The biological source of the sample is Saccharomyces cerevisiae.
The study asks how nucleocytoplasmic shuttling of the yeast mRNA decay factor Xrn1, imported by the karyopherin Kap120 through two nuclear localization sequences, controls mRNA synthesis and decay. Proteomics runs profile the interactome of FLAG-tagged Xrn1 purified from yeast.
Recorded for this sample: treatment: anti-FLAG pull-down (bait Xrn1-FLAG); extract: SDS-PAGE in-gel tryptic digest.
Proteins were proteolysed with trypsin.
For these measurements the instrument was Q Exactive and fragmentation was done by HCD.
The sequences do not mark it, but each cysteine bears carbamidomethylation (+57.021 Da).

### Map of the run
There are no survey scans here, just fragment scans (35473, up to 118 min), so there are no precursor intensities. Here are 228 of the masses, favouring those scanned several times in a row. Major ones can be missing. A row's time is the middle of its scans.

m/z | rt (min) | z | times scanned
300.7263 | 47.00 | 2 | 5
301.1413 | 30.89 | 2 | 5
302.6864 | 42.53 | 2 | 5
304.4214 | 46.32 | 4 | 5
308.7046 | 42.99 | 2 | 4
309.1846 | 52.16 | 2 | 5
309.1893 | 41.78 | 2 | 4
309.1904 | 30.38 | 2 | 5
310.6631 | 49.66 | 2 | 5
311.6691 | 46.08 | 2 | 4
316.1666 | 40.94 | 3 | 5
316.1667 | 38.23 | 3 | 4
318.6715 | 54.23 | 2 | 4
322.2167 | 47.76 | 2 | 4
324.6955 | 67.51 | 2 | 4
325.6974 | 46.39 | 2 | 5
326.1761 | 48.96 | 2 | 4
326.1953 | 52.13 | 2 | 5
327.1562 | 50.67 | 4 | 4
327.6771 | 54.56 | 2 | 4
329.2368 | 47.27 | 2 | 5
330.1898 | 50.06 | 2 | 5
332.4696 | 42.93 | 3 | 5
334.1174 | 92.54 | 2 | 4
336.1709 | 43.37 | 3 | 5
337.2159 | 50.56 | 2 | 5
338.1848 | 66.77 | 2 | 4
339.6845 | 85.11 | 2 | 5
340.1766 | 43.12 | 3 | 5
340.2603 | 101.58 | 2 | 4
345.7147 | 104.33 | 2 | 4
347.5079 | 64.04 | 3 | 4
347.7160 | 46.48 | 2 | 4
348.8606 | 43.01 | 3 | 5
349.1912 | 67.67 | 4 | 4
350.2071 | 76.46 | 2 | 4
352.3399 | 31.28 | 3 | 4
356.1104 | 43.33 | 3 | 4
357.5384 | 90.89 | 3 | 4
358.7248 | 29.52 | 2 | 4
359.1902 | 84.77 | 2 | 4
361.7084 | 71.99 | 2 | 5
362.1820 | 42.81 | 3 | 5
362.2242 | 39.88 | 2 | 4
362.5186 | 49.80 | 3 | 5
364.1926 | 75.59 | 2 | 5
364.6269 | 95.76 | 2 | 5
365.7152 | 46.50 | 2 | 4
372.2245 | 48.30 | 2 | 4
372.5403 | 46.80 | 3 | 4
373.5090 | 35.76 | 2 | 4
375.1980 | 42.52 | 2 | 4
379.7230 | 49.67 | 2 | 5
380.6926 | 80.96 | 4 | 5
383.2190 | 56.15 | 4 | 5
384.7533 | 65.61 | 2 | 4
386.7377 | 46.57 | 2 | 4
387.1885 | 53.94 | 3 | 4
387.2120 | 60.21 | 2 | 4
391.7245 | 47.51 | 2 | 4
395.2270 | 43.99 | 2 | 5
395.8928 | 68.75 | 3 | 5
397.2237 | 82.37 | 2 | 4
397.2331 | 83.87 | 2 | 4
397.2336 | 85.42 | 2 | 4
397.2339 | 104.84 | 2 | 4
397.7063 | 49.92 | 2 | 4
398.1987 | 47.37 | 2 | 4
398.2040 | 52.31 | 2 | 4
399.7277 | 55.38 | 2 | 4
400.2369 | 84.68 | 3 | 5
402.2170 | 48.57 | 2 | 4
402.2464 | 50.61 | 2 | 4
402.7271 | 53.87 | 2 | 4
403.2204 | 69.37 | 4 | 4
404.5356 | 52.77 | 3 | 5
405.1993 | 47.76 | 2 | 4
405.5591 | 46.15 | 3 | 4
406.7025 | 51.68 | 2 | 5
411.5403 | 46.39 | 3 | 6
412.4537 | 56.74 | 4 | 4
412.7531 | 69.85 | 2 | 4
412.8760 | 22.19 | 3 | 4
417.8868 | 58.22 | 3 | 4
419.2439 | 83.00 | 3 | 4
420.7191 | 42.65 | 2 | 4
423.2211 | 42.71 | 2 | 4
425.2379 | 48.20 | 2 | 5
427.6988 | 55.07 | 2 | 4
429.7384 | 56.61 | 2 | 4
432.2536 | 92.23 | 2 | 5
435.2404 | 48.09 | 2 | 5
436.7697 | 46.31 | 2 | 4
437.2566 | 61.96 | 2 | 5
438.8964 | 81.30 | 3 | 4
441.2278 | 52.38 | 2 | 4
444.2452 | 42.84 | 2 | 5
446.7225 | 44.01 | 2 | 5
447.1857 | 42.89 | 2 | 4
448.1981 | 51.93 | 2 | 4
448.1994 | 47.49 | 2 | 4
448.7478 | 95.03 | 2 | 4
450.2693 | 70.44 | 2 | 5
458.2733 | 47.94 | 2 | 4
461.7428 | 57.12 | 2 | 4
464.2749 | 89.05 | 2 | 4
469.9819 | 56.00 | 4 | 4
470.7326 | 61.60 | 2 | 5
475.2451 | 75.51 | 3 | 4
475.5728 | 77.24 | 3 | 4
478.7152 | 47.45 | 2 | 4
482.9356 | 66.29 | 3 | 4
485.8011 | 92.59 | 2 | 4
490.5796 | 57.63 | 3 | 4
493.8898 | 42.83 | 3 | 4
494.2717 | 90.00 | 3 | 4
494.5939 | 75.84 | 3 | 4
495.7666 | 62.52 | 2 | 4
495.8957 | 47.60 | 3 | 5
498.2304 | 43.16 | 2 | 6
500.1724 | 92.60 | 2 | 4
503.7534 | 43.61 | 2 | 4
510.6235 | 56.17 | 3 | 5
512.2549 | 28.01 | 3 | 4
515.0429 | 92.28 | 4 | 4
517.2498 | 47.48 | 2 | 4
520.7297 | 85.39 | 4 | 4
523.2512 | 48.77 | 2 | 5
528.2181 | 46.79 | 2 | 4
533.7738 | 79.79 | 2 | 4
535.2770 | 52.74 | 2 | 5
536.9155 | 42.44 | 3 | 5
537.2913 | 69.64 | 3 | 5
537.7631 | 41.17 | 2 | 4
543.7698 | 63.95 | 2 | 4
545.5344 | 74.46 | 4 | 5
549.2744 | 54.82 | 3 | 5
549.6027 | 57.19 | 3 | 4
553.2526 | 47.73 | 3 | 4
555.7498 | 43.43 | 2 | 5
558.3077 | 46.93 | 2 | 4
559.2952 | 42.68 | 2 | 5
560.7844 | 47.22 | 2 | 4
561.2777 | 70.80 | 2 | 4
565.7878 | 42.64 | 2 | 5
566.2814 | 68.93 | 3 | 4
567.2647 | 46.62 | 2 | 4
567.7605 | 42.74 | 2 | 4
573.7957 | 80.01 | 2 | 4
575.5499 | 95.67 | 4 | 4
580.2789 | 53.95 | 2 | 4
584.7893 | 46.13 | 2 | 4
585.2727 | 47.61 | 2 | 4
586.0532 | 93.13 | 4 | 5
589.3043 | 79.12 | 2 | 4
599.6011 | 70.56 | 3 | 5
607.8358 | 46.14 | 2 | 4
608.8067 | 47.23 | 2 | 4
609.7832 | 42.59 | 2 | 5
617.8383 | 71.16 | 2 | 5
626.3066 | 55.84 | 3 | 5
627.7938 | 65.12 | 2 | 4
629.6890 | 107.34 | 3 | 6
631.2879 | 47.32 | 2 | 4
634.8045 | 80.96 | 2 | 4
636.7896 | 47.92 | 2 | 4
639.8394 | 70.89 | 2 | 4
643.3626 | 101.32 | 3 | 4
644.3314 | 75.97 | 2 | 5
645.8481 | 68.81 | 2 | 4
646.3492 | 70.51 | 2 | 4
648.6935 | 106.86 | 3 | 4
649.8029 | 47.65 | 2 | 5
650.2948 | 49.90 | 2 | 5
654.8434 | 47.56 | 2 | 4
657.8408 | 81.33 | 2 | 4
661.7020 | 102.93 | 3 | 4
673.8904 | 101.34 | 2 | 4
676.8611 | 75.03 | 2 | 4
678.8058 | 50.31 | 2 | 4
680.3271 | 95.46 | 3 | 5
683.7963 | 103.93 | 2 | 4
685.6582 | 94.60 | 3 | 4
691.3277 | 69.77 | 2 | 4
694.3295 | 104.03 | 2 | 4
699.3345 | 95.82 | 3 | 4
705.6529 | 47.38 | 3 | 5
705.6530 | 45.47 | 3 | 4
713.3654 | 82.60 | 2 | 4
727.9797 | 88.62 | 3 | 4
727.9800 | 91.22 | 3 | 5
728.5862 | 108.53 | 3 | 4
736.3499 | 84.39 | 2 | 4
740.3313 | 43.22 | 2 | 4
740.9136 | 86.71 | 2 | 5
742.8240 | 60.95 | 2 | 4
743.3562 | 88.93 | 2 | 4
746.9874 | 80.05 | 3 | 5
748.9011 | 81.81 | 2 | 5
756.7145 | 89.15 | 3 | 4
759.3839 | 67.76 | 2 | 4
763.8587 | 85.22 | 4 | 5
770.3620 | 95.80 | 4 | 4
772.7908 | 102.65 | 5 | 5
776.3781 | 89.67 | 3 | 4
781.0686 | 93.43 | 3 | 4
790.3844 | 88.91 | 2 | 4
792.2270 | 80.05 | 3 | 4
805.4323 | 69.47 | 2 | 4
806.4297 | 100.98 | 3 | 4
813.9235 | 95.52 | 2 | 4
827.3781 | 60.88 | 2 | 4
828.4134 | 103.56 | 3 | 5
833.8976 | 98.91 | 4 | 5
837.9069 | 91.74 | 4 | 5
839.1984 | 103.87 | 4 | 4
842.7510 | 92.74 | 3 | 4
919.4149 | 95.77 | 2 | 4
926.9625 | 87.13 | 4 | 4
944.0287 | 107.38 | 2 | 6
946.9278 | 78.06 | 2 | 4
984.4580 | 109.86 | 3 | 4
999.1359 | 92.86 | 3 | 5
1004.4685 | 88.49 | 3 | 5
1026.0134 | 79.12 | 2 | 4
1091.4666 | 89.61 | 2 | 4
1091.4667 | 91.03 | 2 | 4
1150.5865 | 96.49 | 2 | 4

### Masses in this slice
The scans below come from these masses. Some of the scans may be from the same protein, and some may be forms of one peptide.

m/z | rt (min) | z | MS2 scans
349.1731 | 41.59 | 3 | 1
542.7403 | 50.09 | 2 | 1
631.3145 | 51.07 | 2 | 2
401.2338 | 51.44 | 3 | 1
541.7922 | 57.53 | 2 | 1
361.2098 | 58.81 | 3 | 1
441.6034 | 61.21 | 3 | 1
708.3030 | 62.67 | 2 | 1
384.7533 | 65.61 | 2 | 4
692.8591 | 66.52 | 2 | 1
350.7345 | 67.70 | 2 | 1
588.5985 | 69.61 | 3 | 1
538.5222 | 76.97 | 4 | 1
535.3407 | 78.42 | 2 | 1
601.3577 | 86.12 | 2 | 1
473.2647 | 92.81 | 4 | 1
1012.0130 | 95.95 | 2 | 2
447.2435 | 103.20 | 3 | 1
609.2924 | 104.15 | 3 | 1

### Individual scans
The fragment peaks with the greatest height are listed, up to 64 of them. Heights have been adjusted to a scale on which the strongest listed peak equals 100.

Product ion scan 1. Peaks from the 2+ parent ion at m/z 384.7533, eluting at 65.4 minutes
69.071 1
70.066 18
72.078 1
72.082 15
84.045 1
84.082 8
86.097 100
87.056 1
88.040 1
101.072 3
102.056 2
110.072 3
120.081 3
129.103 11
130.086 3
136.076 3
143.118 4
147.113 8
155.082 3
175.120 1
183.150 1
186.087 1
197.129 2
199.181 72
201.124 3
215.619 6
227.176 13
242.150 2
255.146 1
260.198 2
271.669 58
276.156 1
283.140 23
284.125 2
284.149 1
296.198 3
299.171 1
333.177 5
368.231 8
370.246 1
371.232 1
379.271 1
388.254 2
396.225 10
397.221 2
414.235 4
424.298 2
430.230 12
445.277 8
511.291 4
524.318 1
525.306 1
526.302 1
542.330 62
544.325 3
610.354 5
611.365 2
Candidates, best first:
1. LIPGQIK | highly likely
Annotated peaks: 86.10 = imm. L/I | 199.18 = a2 | 542.33 = y5 | 271.67 = y5^2+ | 283.14 = PGQ internal | 70.07 = imm. P | 227.18 = b2 | 129.10 = y1-H2O | 396.23 = IPGQ internal | 445.28 = y4 | 84.08 = imm. K-NH3 | 147.11 = y1 | 130.09 = y1-NH3 | 101.07 = imm. Q | 155.08 = PG internal | 260.20 = y2 | 242.15 = QI internal | 388.25 = y3 | 525.31 = y5-NH3 | 370.25 = y3-H2O | 186.09 = GQ internal | 299.17 = GQI internal | 371.23 = y3-NH3 | 84.05 = imm. Q-NH3

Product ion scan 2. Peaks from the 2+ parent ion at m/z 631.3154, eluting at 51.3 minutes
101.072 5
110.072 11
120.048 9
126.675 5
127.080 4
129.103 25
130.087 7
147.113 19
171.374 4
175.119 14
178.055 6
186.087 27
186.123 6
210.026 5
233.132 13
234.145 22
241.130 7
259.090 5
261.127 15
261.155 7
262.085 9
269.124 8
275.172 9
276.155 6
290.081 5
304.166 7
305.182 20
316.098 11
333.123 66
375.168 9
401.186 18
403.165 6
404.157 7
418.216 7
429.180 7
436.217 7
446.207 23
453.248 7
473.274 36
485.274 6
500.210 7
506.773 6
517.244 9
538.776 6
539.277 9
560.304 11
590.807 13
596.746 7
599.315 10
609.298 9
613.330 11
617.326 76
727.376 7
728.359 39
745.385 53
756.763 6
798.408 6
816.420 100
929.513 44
Candidates, best first:
1. ANM[Oxidation]LAQGSPAASK | almost certain
Annotated peaks: 816.42 = y9 | 617.33 = y7 | 333.12 = b3 | 745.39 = y8 | 929.51 = y10 | 728.36 = y8-NH3 | 473.27 = y5 | 186.09 = b2 | 129.10 = y1-H2O | 446.21 = b4 | 234.15 = y2 | 305.18 = y3 | 147.11 = y1 | 261.13 = M[Oxidation]L internal | 233.13 = M[Oxidation]L-CO internal | 560.30 = y6 | 316.10 = b3-NH3 | 599.32 = y7-H2O | 517.24 = b5 | 262.09 = NM[Oxidation] internal | 375.17 = NM[Oxidation]L internal | 269.12 = b3-CH4SO | 453.25 = b5-CH4SO | 727.38 = y8-H2O | 429.18 = b4-NH3 | 130.09 = y1-NH3 | 538.78 = y11^2+ | 798.41 = y9-H2O | 506.77 = y11-CH4SO^2+ | 101.07 = imm. Q

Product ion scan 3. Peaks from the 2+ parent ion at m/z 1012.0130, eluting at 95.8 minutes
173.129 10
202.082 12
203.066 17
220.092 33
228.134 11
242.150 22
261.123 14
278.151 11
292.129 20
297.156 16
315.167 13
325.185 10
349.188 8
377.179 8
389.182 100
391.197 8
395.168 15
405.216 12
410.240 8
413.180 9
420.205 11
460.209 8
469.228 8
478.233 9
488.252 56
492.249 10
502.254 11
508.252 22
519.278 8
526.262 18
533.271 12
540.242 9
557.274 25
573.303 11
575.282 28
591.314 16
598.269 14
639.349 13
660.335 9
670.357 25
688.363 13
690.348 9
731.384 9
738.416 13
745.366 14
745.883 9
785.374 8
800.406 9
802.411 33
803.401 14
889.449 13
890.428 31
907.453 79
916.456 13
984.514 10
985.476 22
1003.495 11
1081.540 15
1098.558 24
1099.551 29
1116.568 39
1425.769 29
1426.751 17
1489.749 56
Candidates, best first: not identified

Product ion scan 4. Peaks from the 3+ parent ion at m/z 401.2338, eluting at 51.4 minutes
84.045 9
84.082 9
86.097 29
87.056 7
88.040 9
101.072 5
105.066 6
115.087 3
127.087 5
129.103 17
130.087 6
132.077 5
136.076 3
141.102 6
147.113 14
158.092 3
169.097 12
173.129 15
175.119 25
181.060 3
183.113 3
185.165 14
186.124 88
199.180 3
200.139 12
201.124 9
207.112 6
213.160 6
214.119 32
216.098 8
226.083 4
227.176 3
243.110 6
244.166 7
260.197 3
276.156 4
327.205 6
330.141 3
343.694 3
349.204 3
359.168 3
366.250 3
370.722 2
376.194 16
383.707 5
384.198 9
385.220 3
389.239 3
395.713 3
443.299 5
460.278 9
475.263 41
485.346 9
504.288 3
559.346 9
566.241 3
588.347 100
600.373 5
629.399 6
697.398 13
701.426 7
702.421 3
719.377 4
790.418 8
Candidates, best first:
1. NVRLLGSWTR | less likely
2. ELKDKQAEIK | less likely
The evidence is split between these peptides.
Annotated peaks for the first candidate: 186.12 = a2 | 214.12 = b2 | 86.10 = imm. L/I | 175.12 = y1 | 87.06 = a1 | 327.21 = b6^2+ | 719.38 = y6 | 158.09 = y1-NH3 | 370.72 = b7^2+

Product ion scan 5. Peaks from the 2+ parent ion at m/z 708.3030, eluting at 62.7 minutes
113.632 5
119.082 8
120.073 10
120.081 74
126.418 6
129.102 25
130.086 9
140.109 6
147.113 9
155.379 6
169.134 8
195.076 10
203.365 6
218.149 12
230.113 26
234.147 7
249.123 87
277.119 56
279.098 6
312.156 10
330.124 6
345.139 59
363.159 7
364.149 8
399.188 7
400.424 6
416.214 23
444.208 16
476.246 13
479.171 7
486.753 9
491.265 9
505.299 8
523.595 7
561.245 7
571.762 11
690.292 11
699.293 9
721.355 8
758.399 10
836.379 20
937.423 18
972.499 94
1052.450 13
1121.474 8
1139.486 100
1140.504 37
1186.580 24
Candidates, best first:
1. FESDTDTECIAK | almost certain
Annotated peaks: 1139.49 = y10 | 249.12 = a2 | 120.08 = imm. F | 277.12 = b2 | 129.10 = y1-H2O | 836.38 = y7 | 937.42 = y8 | 1052.45 = y9 | 218.15 = y2 | 147.11 = y1 | 491.27 = y4 | 130.09 = y1-NH3 | 699.29 = prec-H2O^2+ | 364.15 = b3 | 1121.47 = y10-H2O | 721.36 = y6 | 479.17 = b4 | 561.25 = y10-H2O^2+

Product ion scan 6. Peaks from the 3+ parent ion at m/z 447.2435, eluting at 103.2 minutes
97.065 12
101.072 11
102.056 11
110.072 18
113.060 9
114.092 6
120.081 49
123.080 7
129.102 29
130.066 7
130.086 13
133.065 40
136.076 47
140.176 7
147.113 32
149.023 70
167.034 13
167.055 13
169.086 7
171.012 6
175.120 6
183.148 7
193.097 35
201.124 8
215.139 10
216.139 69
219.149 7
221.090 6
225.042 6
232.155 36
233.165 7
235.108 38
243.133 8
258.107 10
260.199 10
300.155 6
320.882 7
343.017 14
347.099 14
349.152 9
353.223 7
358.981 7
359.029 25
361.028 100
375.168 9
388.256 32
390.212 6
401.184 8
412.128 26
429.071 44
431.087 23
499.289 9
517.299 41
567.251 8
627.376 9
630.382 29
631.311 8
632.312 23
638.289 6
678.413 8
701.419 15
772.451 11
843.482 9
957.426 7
Candidates, best first:
1. GYQFAAALEGALK at M+1 | almost certain
Annotated peaks: 120.08 = imm. F | 136.08 = imm. Y | 517.30 = y5 | 193.10 = a2 | 147.11 = y1 | 388.26 = y4 | 129.10 = y1-H2O | 630.38 = y6 | 701.42 = y7 | 130.09 = y1-NH3 | 102.06 = imm. E | 101.07 = imm. Q | 772.45 = y8 | 258.11 = EGA internal | 260.20 = y2 | 349.15 = b3 | 499.29 = y5-H2O | 843.48 = y9 | 567.25 = b5 | 638.29 = b6 | 300.16 = LEG internal | 221.09 = b2

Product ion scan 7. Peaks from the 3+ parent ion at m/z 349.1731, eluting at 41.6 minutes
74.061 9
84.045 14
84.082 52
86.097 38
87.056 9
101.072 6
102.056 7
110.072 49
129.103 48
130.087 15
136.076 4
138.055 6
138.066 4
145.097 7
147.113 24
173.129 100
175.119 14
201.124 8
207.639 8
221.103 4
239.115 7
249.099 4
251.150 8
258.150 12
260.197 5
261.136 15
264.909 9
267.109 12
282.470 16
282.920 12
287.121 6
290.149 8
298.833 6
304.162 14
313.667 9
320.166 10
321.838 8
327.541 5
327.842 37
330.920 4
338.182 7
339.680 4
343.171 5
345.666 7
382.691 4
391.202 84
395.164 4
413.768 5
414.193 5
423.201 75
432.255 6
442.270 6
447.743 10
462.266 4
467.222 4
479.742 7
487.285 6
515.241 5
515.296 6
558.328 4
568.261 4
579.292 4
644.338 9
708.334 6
Candidates, best first:
1. SLHEM[Oxidation]KER | highly likely
Annotated peaks: 173.13 = a2 | 391.20 = y6-CH4SO^2+ | 423.20 = y6^2+ | 84.08 = imm. K-NH3 | 110.07 = imm. H | 86.10 = imm. L/I | 327.84 = prec-CH4SO^3+ | 282.47 = y6^3+ | 175.12 = y1 | 304.16 = y2 | 84.05 = imm. E-H2O | 267.11 = HE internal | 258.15 = y4-CH4SO^2+ | 447.74 = y7-CH4SO^2+ | 320.17 = y7^3+ | 644.34 = y5-CH4SO | 290.15 = y4^2+ | 251.15 = LH internal | 201.12 = b2 | 102.06 = imm. E | 345.67 = y5-H2O^2+ | 338.18 = b3 | 479.74 = y7^2+ | 239.12 = HE-CO internal | 708.33 = y5 | 515.30 = y4-CH4SO | 432.26 = y3 | 414.19 = y6-H2O^2+ | 343.17 = prec-H2O^3+ | 467.22 = b4 | 249.10 = HE-H2O internal | 579.29 = y4

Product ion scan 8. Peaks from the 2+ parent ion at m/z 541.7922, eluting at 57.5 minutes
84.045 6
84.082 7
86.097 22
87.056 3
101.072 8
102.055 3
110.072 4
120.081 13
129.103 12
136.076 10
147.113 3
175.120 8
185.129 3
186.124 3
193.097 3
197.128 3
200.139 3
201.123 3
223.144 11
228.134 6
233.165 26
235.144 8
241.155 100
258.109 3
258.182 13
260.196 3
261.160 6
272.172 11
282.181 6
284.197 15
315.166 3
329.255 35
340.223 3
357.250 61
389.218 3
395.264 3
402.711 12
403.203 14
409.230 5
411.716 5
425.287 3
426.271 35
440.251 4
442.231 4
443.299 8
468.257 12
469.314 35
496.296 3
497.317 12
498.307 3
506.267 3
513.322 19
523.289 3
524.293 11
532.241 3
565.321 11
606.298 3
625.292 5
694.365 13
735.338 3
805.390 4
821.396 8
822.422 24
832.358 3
Candidates, best first:
1. FIQEGVHPR | almost certain
Annotated peaks: 233.17 = a2 | 822.42 = y7 | 86.10 = imm. L/I | 403.20 = y7-NH3^2+ | 694.37 = y6 | 120.08 = imm. F | 468.26 = y8^2+ | 402.71 = y7-H2O^2+ | 272.17 = y2 | 565.32 = y5 | 175.12 = y1 | 101.07 = imm. Q | 261.16 = b2 | 84.05 = imm. E-H2O | 409.23 = y3 | 411.72 = y7^2+ | 805.39 = y7-NH3 | 110.07 = imm. H | 389.22 = b3 | 102.06 = imm. E

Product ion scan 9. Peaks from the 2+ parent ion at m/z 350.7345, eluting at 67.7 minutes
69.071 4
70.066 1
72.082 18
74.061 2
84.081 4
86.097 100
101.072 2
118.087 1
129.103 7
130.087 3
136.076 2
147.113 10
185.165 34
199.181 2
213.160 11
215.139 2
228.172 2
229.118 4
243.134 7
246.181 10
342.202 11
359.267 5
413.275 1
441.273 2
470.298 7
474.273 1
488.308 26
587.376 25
Candidates, best first: unidentified

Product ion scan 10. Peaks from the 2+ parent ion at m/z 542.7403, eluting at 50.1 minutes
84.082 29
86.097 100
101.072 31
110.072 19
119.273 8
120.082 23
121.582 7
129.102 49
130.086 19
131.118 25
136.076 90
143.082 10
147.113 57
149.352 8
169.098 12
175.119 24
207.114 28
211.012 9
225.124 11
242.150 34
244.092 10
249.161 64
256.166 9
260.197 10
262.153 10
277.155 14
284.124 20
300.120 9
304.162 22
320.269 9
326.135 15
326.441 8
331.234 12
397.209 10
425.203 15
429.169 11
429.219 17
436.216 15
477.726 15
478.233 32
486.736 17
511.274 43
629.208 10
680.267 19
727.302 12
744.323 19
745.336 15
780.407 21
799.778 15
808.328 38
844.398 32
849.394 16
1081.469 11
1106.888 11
Candidates, best first:
1. YLQNM[Oxidation]DER | about even
Annotated peaks: 86.10 = imm. L/I | 136.08 = imm. Y | 249.16 = a2 | 808.33 = y6 | 101.07 = imm. Q | 175.12 = y1 | 304.16 = y2 | 680.27 = y5 | 744.32 = y6-CH4SO | 277.16 = b2

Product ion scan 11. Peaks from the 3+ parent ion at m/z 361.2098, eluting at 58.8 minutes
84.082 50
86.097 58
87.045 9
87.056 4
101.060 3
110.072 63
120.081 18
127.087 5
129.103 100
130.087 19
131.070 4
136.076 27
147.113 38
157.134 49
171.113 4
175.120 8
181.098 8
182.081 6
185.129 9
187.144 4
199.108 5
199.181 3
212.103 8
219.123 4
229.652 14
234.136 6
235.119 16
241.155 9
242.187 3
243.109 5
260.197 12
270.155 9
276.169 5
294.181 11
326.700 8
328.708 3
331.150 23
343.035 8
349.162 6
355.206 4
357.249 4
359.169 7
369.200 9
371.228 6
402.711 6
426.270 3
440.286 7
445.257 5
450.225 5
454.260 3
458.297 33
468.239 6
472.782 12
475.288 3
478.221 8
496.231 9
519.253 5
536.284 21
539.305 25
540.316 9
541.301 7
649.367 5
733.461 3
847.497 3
Candidates, best first:
1. HPNFKPTLK | almost certain
Annotated peaks: 129.10 = y1-H2O | 110.07 = imm. H | 86.10 = imm. L/I | 84.08 = imm. K-NH3 | 147.11 = y1 | 458.30 = y4 | 331.15 = b3-H2O | 130.09 = y1-NH3 | 120.08 = imm. F | 235.12 = b2 | 229.65 = y4^2+ | 260.20 = y2 | 472.78 = y8^2+ | 496.23 = b4 | 478.22 = b4-H2O | 181.10 = PT-H2O internal | 212.10 = PN internal | 440.29 = y4-H2O | 359.17 = PNF internal | 402.71 = b7-H2O^2+ | 349.16 = b3 | 276.17 = FK internal | 199.11 = PT internal | 87.06 = imm. N | 171.11 = PT-CO internal | 355.21 = prec-H2O^3+ | 733.46 = y6 | 847.50 = y7 | 242.19 = y2-H2O

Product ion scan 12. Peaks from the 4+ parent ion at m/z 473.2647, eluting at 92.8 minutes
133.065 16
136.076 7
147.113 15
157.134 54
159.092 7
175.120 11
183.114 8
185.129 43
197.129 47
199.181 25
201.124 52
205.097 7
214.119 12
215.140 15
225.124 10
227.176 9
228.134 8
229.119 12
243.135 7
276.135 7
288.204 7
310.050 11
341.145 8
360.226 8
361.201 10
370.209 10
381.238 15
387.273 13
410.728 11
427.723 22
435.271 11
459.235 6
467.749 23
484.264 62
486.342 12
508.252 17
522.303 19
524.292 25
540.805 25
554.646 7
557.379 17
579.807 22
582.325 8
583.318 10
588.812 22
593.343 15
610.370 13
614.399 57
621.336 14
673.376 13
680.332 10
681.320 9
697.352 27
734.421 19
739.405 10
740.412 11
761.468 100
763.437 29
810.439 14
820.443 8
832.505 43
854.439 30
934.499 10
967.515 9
Candidates, best first:
1. DLKPENLLLDEHLNVK | almost certain
Annotated peaks: 484.26 = y8^2+ | 201.12 = a2 | 854.44 = y7 | 697.35 = b6 | 540.81 = y9^2+ | 427.72 = y7^2+ | 147.11 = y1 | 593.34 = y5-NH3 | 810.44 = b7 | 610.37 = y5 | 229.12 = b2 | 361.20 = y6-H2O^2+ | 370.21 = y6^2+ | 739.41 = y6 | 680.33 = b6-NH3 | 967.52 = y8 | 341.15 = PEN internal | 360.23 = y3 | 554.65 = y14^3+
Likely co-fragmented peptide: IAFGAVLVR [z=2] - 175.12 = y1 | 185.13 = b2 | 387.27 = y3 | 486.34 = y4 | 557.38 = y5 | 614.40 = y6 | 761.47 = y7 | 832.51 = y8

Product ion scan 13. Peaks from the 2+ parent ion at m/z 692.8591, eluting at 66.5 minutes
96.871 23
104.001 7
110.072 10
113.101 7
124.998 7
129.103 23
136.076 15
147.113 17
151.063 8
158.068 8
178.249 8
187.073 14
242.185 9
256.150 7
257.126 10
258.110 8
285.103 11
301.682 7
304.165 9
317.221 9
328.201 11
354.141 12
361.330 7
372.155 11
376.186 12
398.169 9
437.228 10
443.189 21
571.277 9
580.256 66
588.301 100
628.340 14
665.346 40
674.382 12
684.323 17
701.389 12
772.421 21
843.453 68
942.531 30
Candidates, best first:
1. ADAGGAVAAIPENTK | almost certain
Annotated peaks: 588.30 = y5 | 843.45 = y8 | 942.53 = y9 | 129.10 = y1-H2O | 443.19 = b6 | 772.42 = y7 | 684.32 = b9 | 147.11 = y1 | 187.07 = b2 | 701.39 = y6 | 354.14 = b5-H2O | 372.16 = b5 | 257.13 = AGGA internal | 571.28 = y5-NH3 | 258.11 = b3

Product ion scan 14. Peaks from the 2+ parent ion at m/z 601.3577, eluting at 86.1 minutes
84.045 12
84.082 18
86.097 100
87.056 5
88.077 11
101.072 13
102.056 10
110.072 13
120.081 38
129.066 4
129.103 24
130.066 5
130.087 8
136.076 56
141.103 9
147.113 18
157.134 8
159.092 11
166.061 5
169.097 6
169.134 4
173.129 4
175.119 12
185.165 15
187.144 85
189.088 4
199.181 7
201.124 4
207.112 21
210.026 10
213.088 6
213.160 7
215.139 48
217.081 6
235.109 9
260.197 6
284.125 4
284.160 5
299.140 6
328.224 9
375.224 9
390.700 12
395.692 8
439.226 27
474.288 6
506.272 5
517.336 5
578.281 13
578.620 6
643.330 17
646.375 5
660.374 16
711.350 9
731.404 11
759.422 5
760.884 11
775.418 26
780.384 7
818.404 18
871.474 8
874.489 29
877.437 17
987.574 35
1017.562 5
Candidates, best first:
1. TIIVEESGILK | almost certain
Annotated peaks: 86.10 = imm. L/I | 187.14 = a2 | 215.14 = b2 | 987.57 = y9 | 874.49 = y8 | 775.42 = y7 | 129.10 = y1-H2O | 147.11 = y1 | 84.08 = imm. K-NH3 | 84.05 = imm. E-H2O | 102.06 = imm. E | 328.22 = b3 | 130.09 = y1-NH3 | 260.20 = y2 | 517.34 = y5 | 646.38 = y6

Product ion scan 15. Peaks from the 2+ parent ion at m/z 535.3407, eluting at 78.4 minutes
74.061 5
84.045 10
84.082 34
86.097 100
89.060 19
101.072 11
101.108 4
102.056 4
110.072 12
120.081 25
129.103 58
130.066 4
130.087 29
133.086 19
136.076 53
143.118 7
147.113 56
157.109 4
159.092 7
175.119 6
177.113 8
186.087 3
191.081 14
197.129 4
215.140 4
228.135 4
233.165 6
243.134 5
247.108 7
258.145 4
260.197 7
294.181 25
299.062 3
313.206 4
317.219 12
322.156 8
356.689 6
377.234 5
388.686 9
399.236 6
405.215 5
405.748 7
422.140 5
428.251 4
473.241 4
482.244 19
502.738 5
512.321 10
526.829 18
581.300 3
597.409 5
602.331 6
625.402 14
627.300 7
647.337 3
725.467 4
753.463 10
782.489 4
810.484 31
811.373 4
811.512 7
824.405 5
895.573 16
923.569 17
Candidates, best first:
1. RIEIIQGLK | almost certain
Annotated peaks: 86.10 = imm. L/I | 129.10 = y1-H2O | 147.11 = y1 | 84.08 = imm. K-NH3 | 810.48 = b7 | 130.09 = y1-NH3 | 526.83 = prec-NH3^2+ | 923.57 = b8 | 895.57 = a8 | 625.40 = b5 | 317.22 = y3 | 101.07 = imm. Q | 84.05 = imm. E-H2O | 753.46 = b6 | 512.32 = b4 | 260.20 = y2 | 405.75 = b7^2+ | 399.24 = b3 | 243.13 = IE internal | 377.23 = b6^2+ | 597.41 = a5 | 102.06 = imm. E | 725.47 = a6 | 215.14 = IE-CO internal | 313.21 = b5^2+ | 782.49 = a7 | 428.25 = y4-NH3 | 101.11 = imm. K | 186.09 = QG internal

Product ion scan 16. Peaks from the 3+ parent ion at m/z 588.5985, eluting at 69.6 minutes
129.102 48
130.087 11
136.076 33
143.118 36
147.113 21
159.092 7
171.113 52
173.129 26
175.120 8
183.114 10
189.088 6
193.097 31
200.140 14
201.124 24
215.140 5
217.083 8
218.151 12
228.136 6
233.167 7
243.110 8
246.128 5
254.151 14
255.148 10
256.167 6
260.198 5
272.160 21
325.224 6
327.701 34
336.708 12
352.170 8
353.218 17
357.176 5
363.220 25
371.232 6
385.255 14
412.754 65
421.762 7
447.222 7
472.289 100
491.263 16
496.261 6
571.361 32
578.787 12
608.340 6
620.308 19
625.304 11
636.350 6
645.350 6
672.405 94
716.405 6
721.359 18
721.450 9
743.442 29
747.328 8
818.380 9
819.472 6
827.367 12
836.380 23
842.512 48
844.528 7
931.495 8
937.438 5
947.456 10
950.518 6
Relative to scan 5, this peptide measures about 348.18 Da heavier. Shared peaks include scan 5's y1, y2, y4, y6, y7 and y8. Moved by the same mass: that scan's b2 to 625.30 (b5 here), b4 to 827.37 (b7 here).
Candidates, best first:
1. GYKFESDTDTECIAK | almost certain
Annotated peaks: 129.10 = y1-H2O | 136.08 = imm. Y | 193.10 = a2 | 201.12 = y2-NH3 | 836.38 = y7 | 147.11 = y1 | 620.31 = y5 | 721.36 = y6 | 491.26 = y4 | 200.14 = y2-H2O | 827.37 = b7 | 218.15 = y2 | 625.30 = b5 | 130.09 = y1-NH3 | 818.38 = y7-H2O | 352.17 = y6-H2O^2+ | 496.26 = b4 | 937.44 = y8

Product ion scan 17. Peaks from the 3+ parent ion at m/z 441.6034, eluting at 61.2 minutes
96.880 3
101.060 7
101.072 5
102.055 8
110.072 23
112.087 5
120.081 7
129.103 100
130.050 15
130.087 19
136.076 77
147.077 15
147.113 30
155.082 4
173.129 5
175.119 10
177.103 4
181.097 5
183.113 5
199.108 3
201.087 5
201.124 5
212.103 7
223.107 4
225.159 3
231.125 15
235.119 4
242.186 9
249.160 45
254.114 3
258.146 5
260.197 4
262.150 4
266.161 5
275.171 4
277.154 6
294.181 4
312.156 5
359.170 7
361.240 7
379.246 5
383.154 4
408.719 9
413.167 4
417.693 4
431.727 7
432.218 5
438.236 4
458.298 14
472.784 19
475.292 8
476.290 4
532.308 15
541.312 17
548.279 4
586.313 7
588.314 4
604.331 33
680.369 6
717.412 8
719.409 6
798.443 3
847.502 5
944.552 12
Compared with scan 11, the neutral mass is about 241.18 Da heavier. Shared peaks include that scan's y1, y2, y4, y7 and y8^2+.
Candidates, best first:
1. LKHPNFKPTLK | almost certain
Annotated peaks: 129.10 = y1-H2O | 147.11 = y1 | 110.07 = imm. H | 130.09 = y1-NH3 | 472.78 = y8^2+ | 541.31 = y9^2+ | 532.31 = b9^2+ | 458.30 = y4 | 944.55 = y8 | 242.19 = b2 | 120.08 = imm. F | 359.17 = PNF internal | 361.24 = y3 | 719.41 = b6-H2O | 847.50 = y7 | 379.25 = b3 | 260.20 = y2 | 225.16 = b2-NH3

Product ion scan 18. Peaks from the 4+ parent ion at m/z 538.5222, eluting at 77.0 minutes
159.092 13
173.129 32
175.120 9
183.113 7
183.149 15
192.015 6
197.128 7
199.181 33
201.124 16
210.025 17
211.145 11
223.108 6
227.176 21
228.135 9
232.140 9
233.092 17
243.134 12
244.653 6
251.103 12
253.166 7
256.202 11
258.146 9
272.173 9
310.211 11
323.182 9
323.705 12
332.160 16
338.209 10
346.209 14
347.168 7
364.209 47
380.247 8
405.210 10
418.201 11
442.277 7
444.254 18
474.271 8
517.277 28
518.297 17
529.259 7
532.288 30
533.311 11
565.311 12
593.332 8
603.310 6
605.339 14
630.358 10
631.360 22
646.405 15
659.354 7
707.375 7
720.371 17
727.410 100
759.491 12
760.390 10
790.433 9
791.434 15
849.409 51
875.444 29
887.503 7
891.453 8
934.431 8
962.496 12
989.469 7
Candidates, best first:
1. KGHPIIICNENDEVWAQK | almost certain
Annotated peaks: 532.29 = y4 | 631.36 = y5 | 646.41 = b6 | 346.21 = y3 | 159.09 = imm. W | 759.49 = b7 | 323.71 = b6^2+ | 258.15 = y2-NH3 | 323.18 = b3 | 380.25 = b7^2+ | 989.47 = y8

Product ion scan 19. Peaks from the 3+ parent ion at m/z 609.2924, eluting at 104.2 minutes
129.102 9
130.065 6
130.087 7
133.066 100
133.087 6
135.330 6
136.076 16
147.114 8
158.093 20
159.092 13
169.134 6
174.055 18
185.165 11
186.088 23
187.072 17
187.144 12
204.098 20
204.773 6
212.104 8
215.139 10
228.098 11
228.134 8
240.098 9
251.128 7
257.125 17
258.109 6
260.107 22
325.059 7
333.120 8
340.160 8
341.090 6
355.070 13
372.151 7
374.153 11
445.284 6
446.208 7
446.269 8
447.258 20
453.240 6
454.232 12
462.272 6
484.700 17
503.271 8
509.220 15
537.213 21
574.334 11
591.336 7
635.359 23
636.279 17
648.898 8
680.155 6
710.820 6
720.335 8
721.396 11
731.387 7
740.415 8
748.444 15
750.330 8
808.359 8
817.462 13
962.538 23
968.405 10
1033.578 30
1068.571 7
Candidates, best first: unknown

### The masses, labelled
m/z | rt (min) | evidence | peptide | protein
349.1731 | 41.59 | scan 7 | SLHEM[Oxidation]KER | MIS1
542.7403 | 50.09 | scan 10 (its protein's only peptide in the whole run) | YLQNM[Oxidation]DER (uncertain) | PKH1, if the peptide is right (rests on one peptide)
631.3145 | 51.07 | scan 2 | ANM[Oxidation]LAQGSPAASK | SNF1
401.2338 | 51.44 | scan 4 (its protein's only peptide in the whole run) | NVRLLGSWTR (only a guess) | IMG1, if the peptide is right (rests on one peptide)
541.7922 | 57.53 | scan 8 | FIQEGVHPR | CCT6
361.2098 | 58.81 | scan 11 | HPNFKPTLK | MIS1
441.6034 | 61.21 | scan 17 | LKHPNFKPTLK | MIS1
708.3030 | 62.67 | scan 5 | FESDTDTECIAK | GFA1
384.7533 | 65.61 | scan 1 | LIPGQIK | GFA1
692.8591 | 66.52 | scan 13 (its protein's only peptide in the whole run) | ADAGGAVAAIPENTK | AVO1 (rests on one peptide)
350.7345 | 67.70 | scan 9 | unassigned | -
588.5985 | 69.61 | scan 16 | GYKFESDTDTECIAK | GFA1
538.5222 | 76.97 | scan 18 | KGHPIIICNENDEVWAQK | GFA1
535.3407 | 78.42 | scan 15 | RIEIIQGLK | GFA1
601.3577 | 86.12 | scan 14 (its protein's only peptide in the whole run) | TIIVEESGILK | GEF1 (rests on one peptide)
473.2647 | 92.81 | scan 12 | DLKPENLLLDEHLNVK | SNF1
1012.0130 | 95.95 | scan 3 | unassigned | -
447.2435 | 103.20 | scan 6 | GYQFAAALEGALK at M+1 | GFA1
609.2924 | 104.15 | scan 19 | unassigned | -

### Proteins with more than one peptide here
- Scans 1, 5, 6, 15, 16 and 18: 6 peptides of Glutamine--fructose-6-phosphate aminotransferase [isomerizing] (GFA1, P14742). These scans cover residues 132-146, 534-549, 578-590 and 645-662 of its 717 residues.
- Scans 2 and 12: 2 peptides of Carbon catabolite-derepressing protein kinase (SNF1, P06782). These scans cover residues 177-192 and 480-492 of its 633 residues.
- Scans 7, 11 and 17: 3 peptides of C-1-tetrahydrofolate synthase, mitochondrial (MIS1, P09440). These scans cover residues 60-70 and 607-614 of its 975 residues.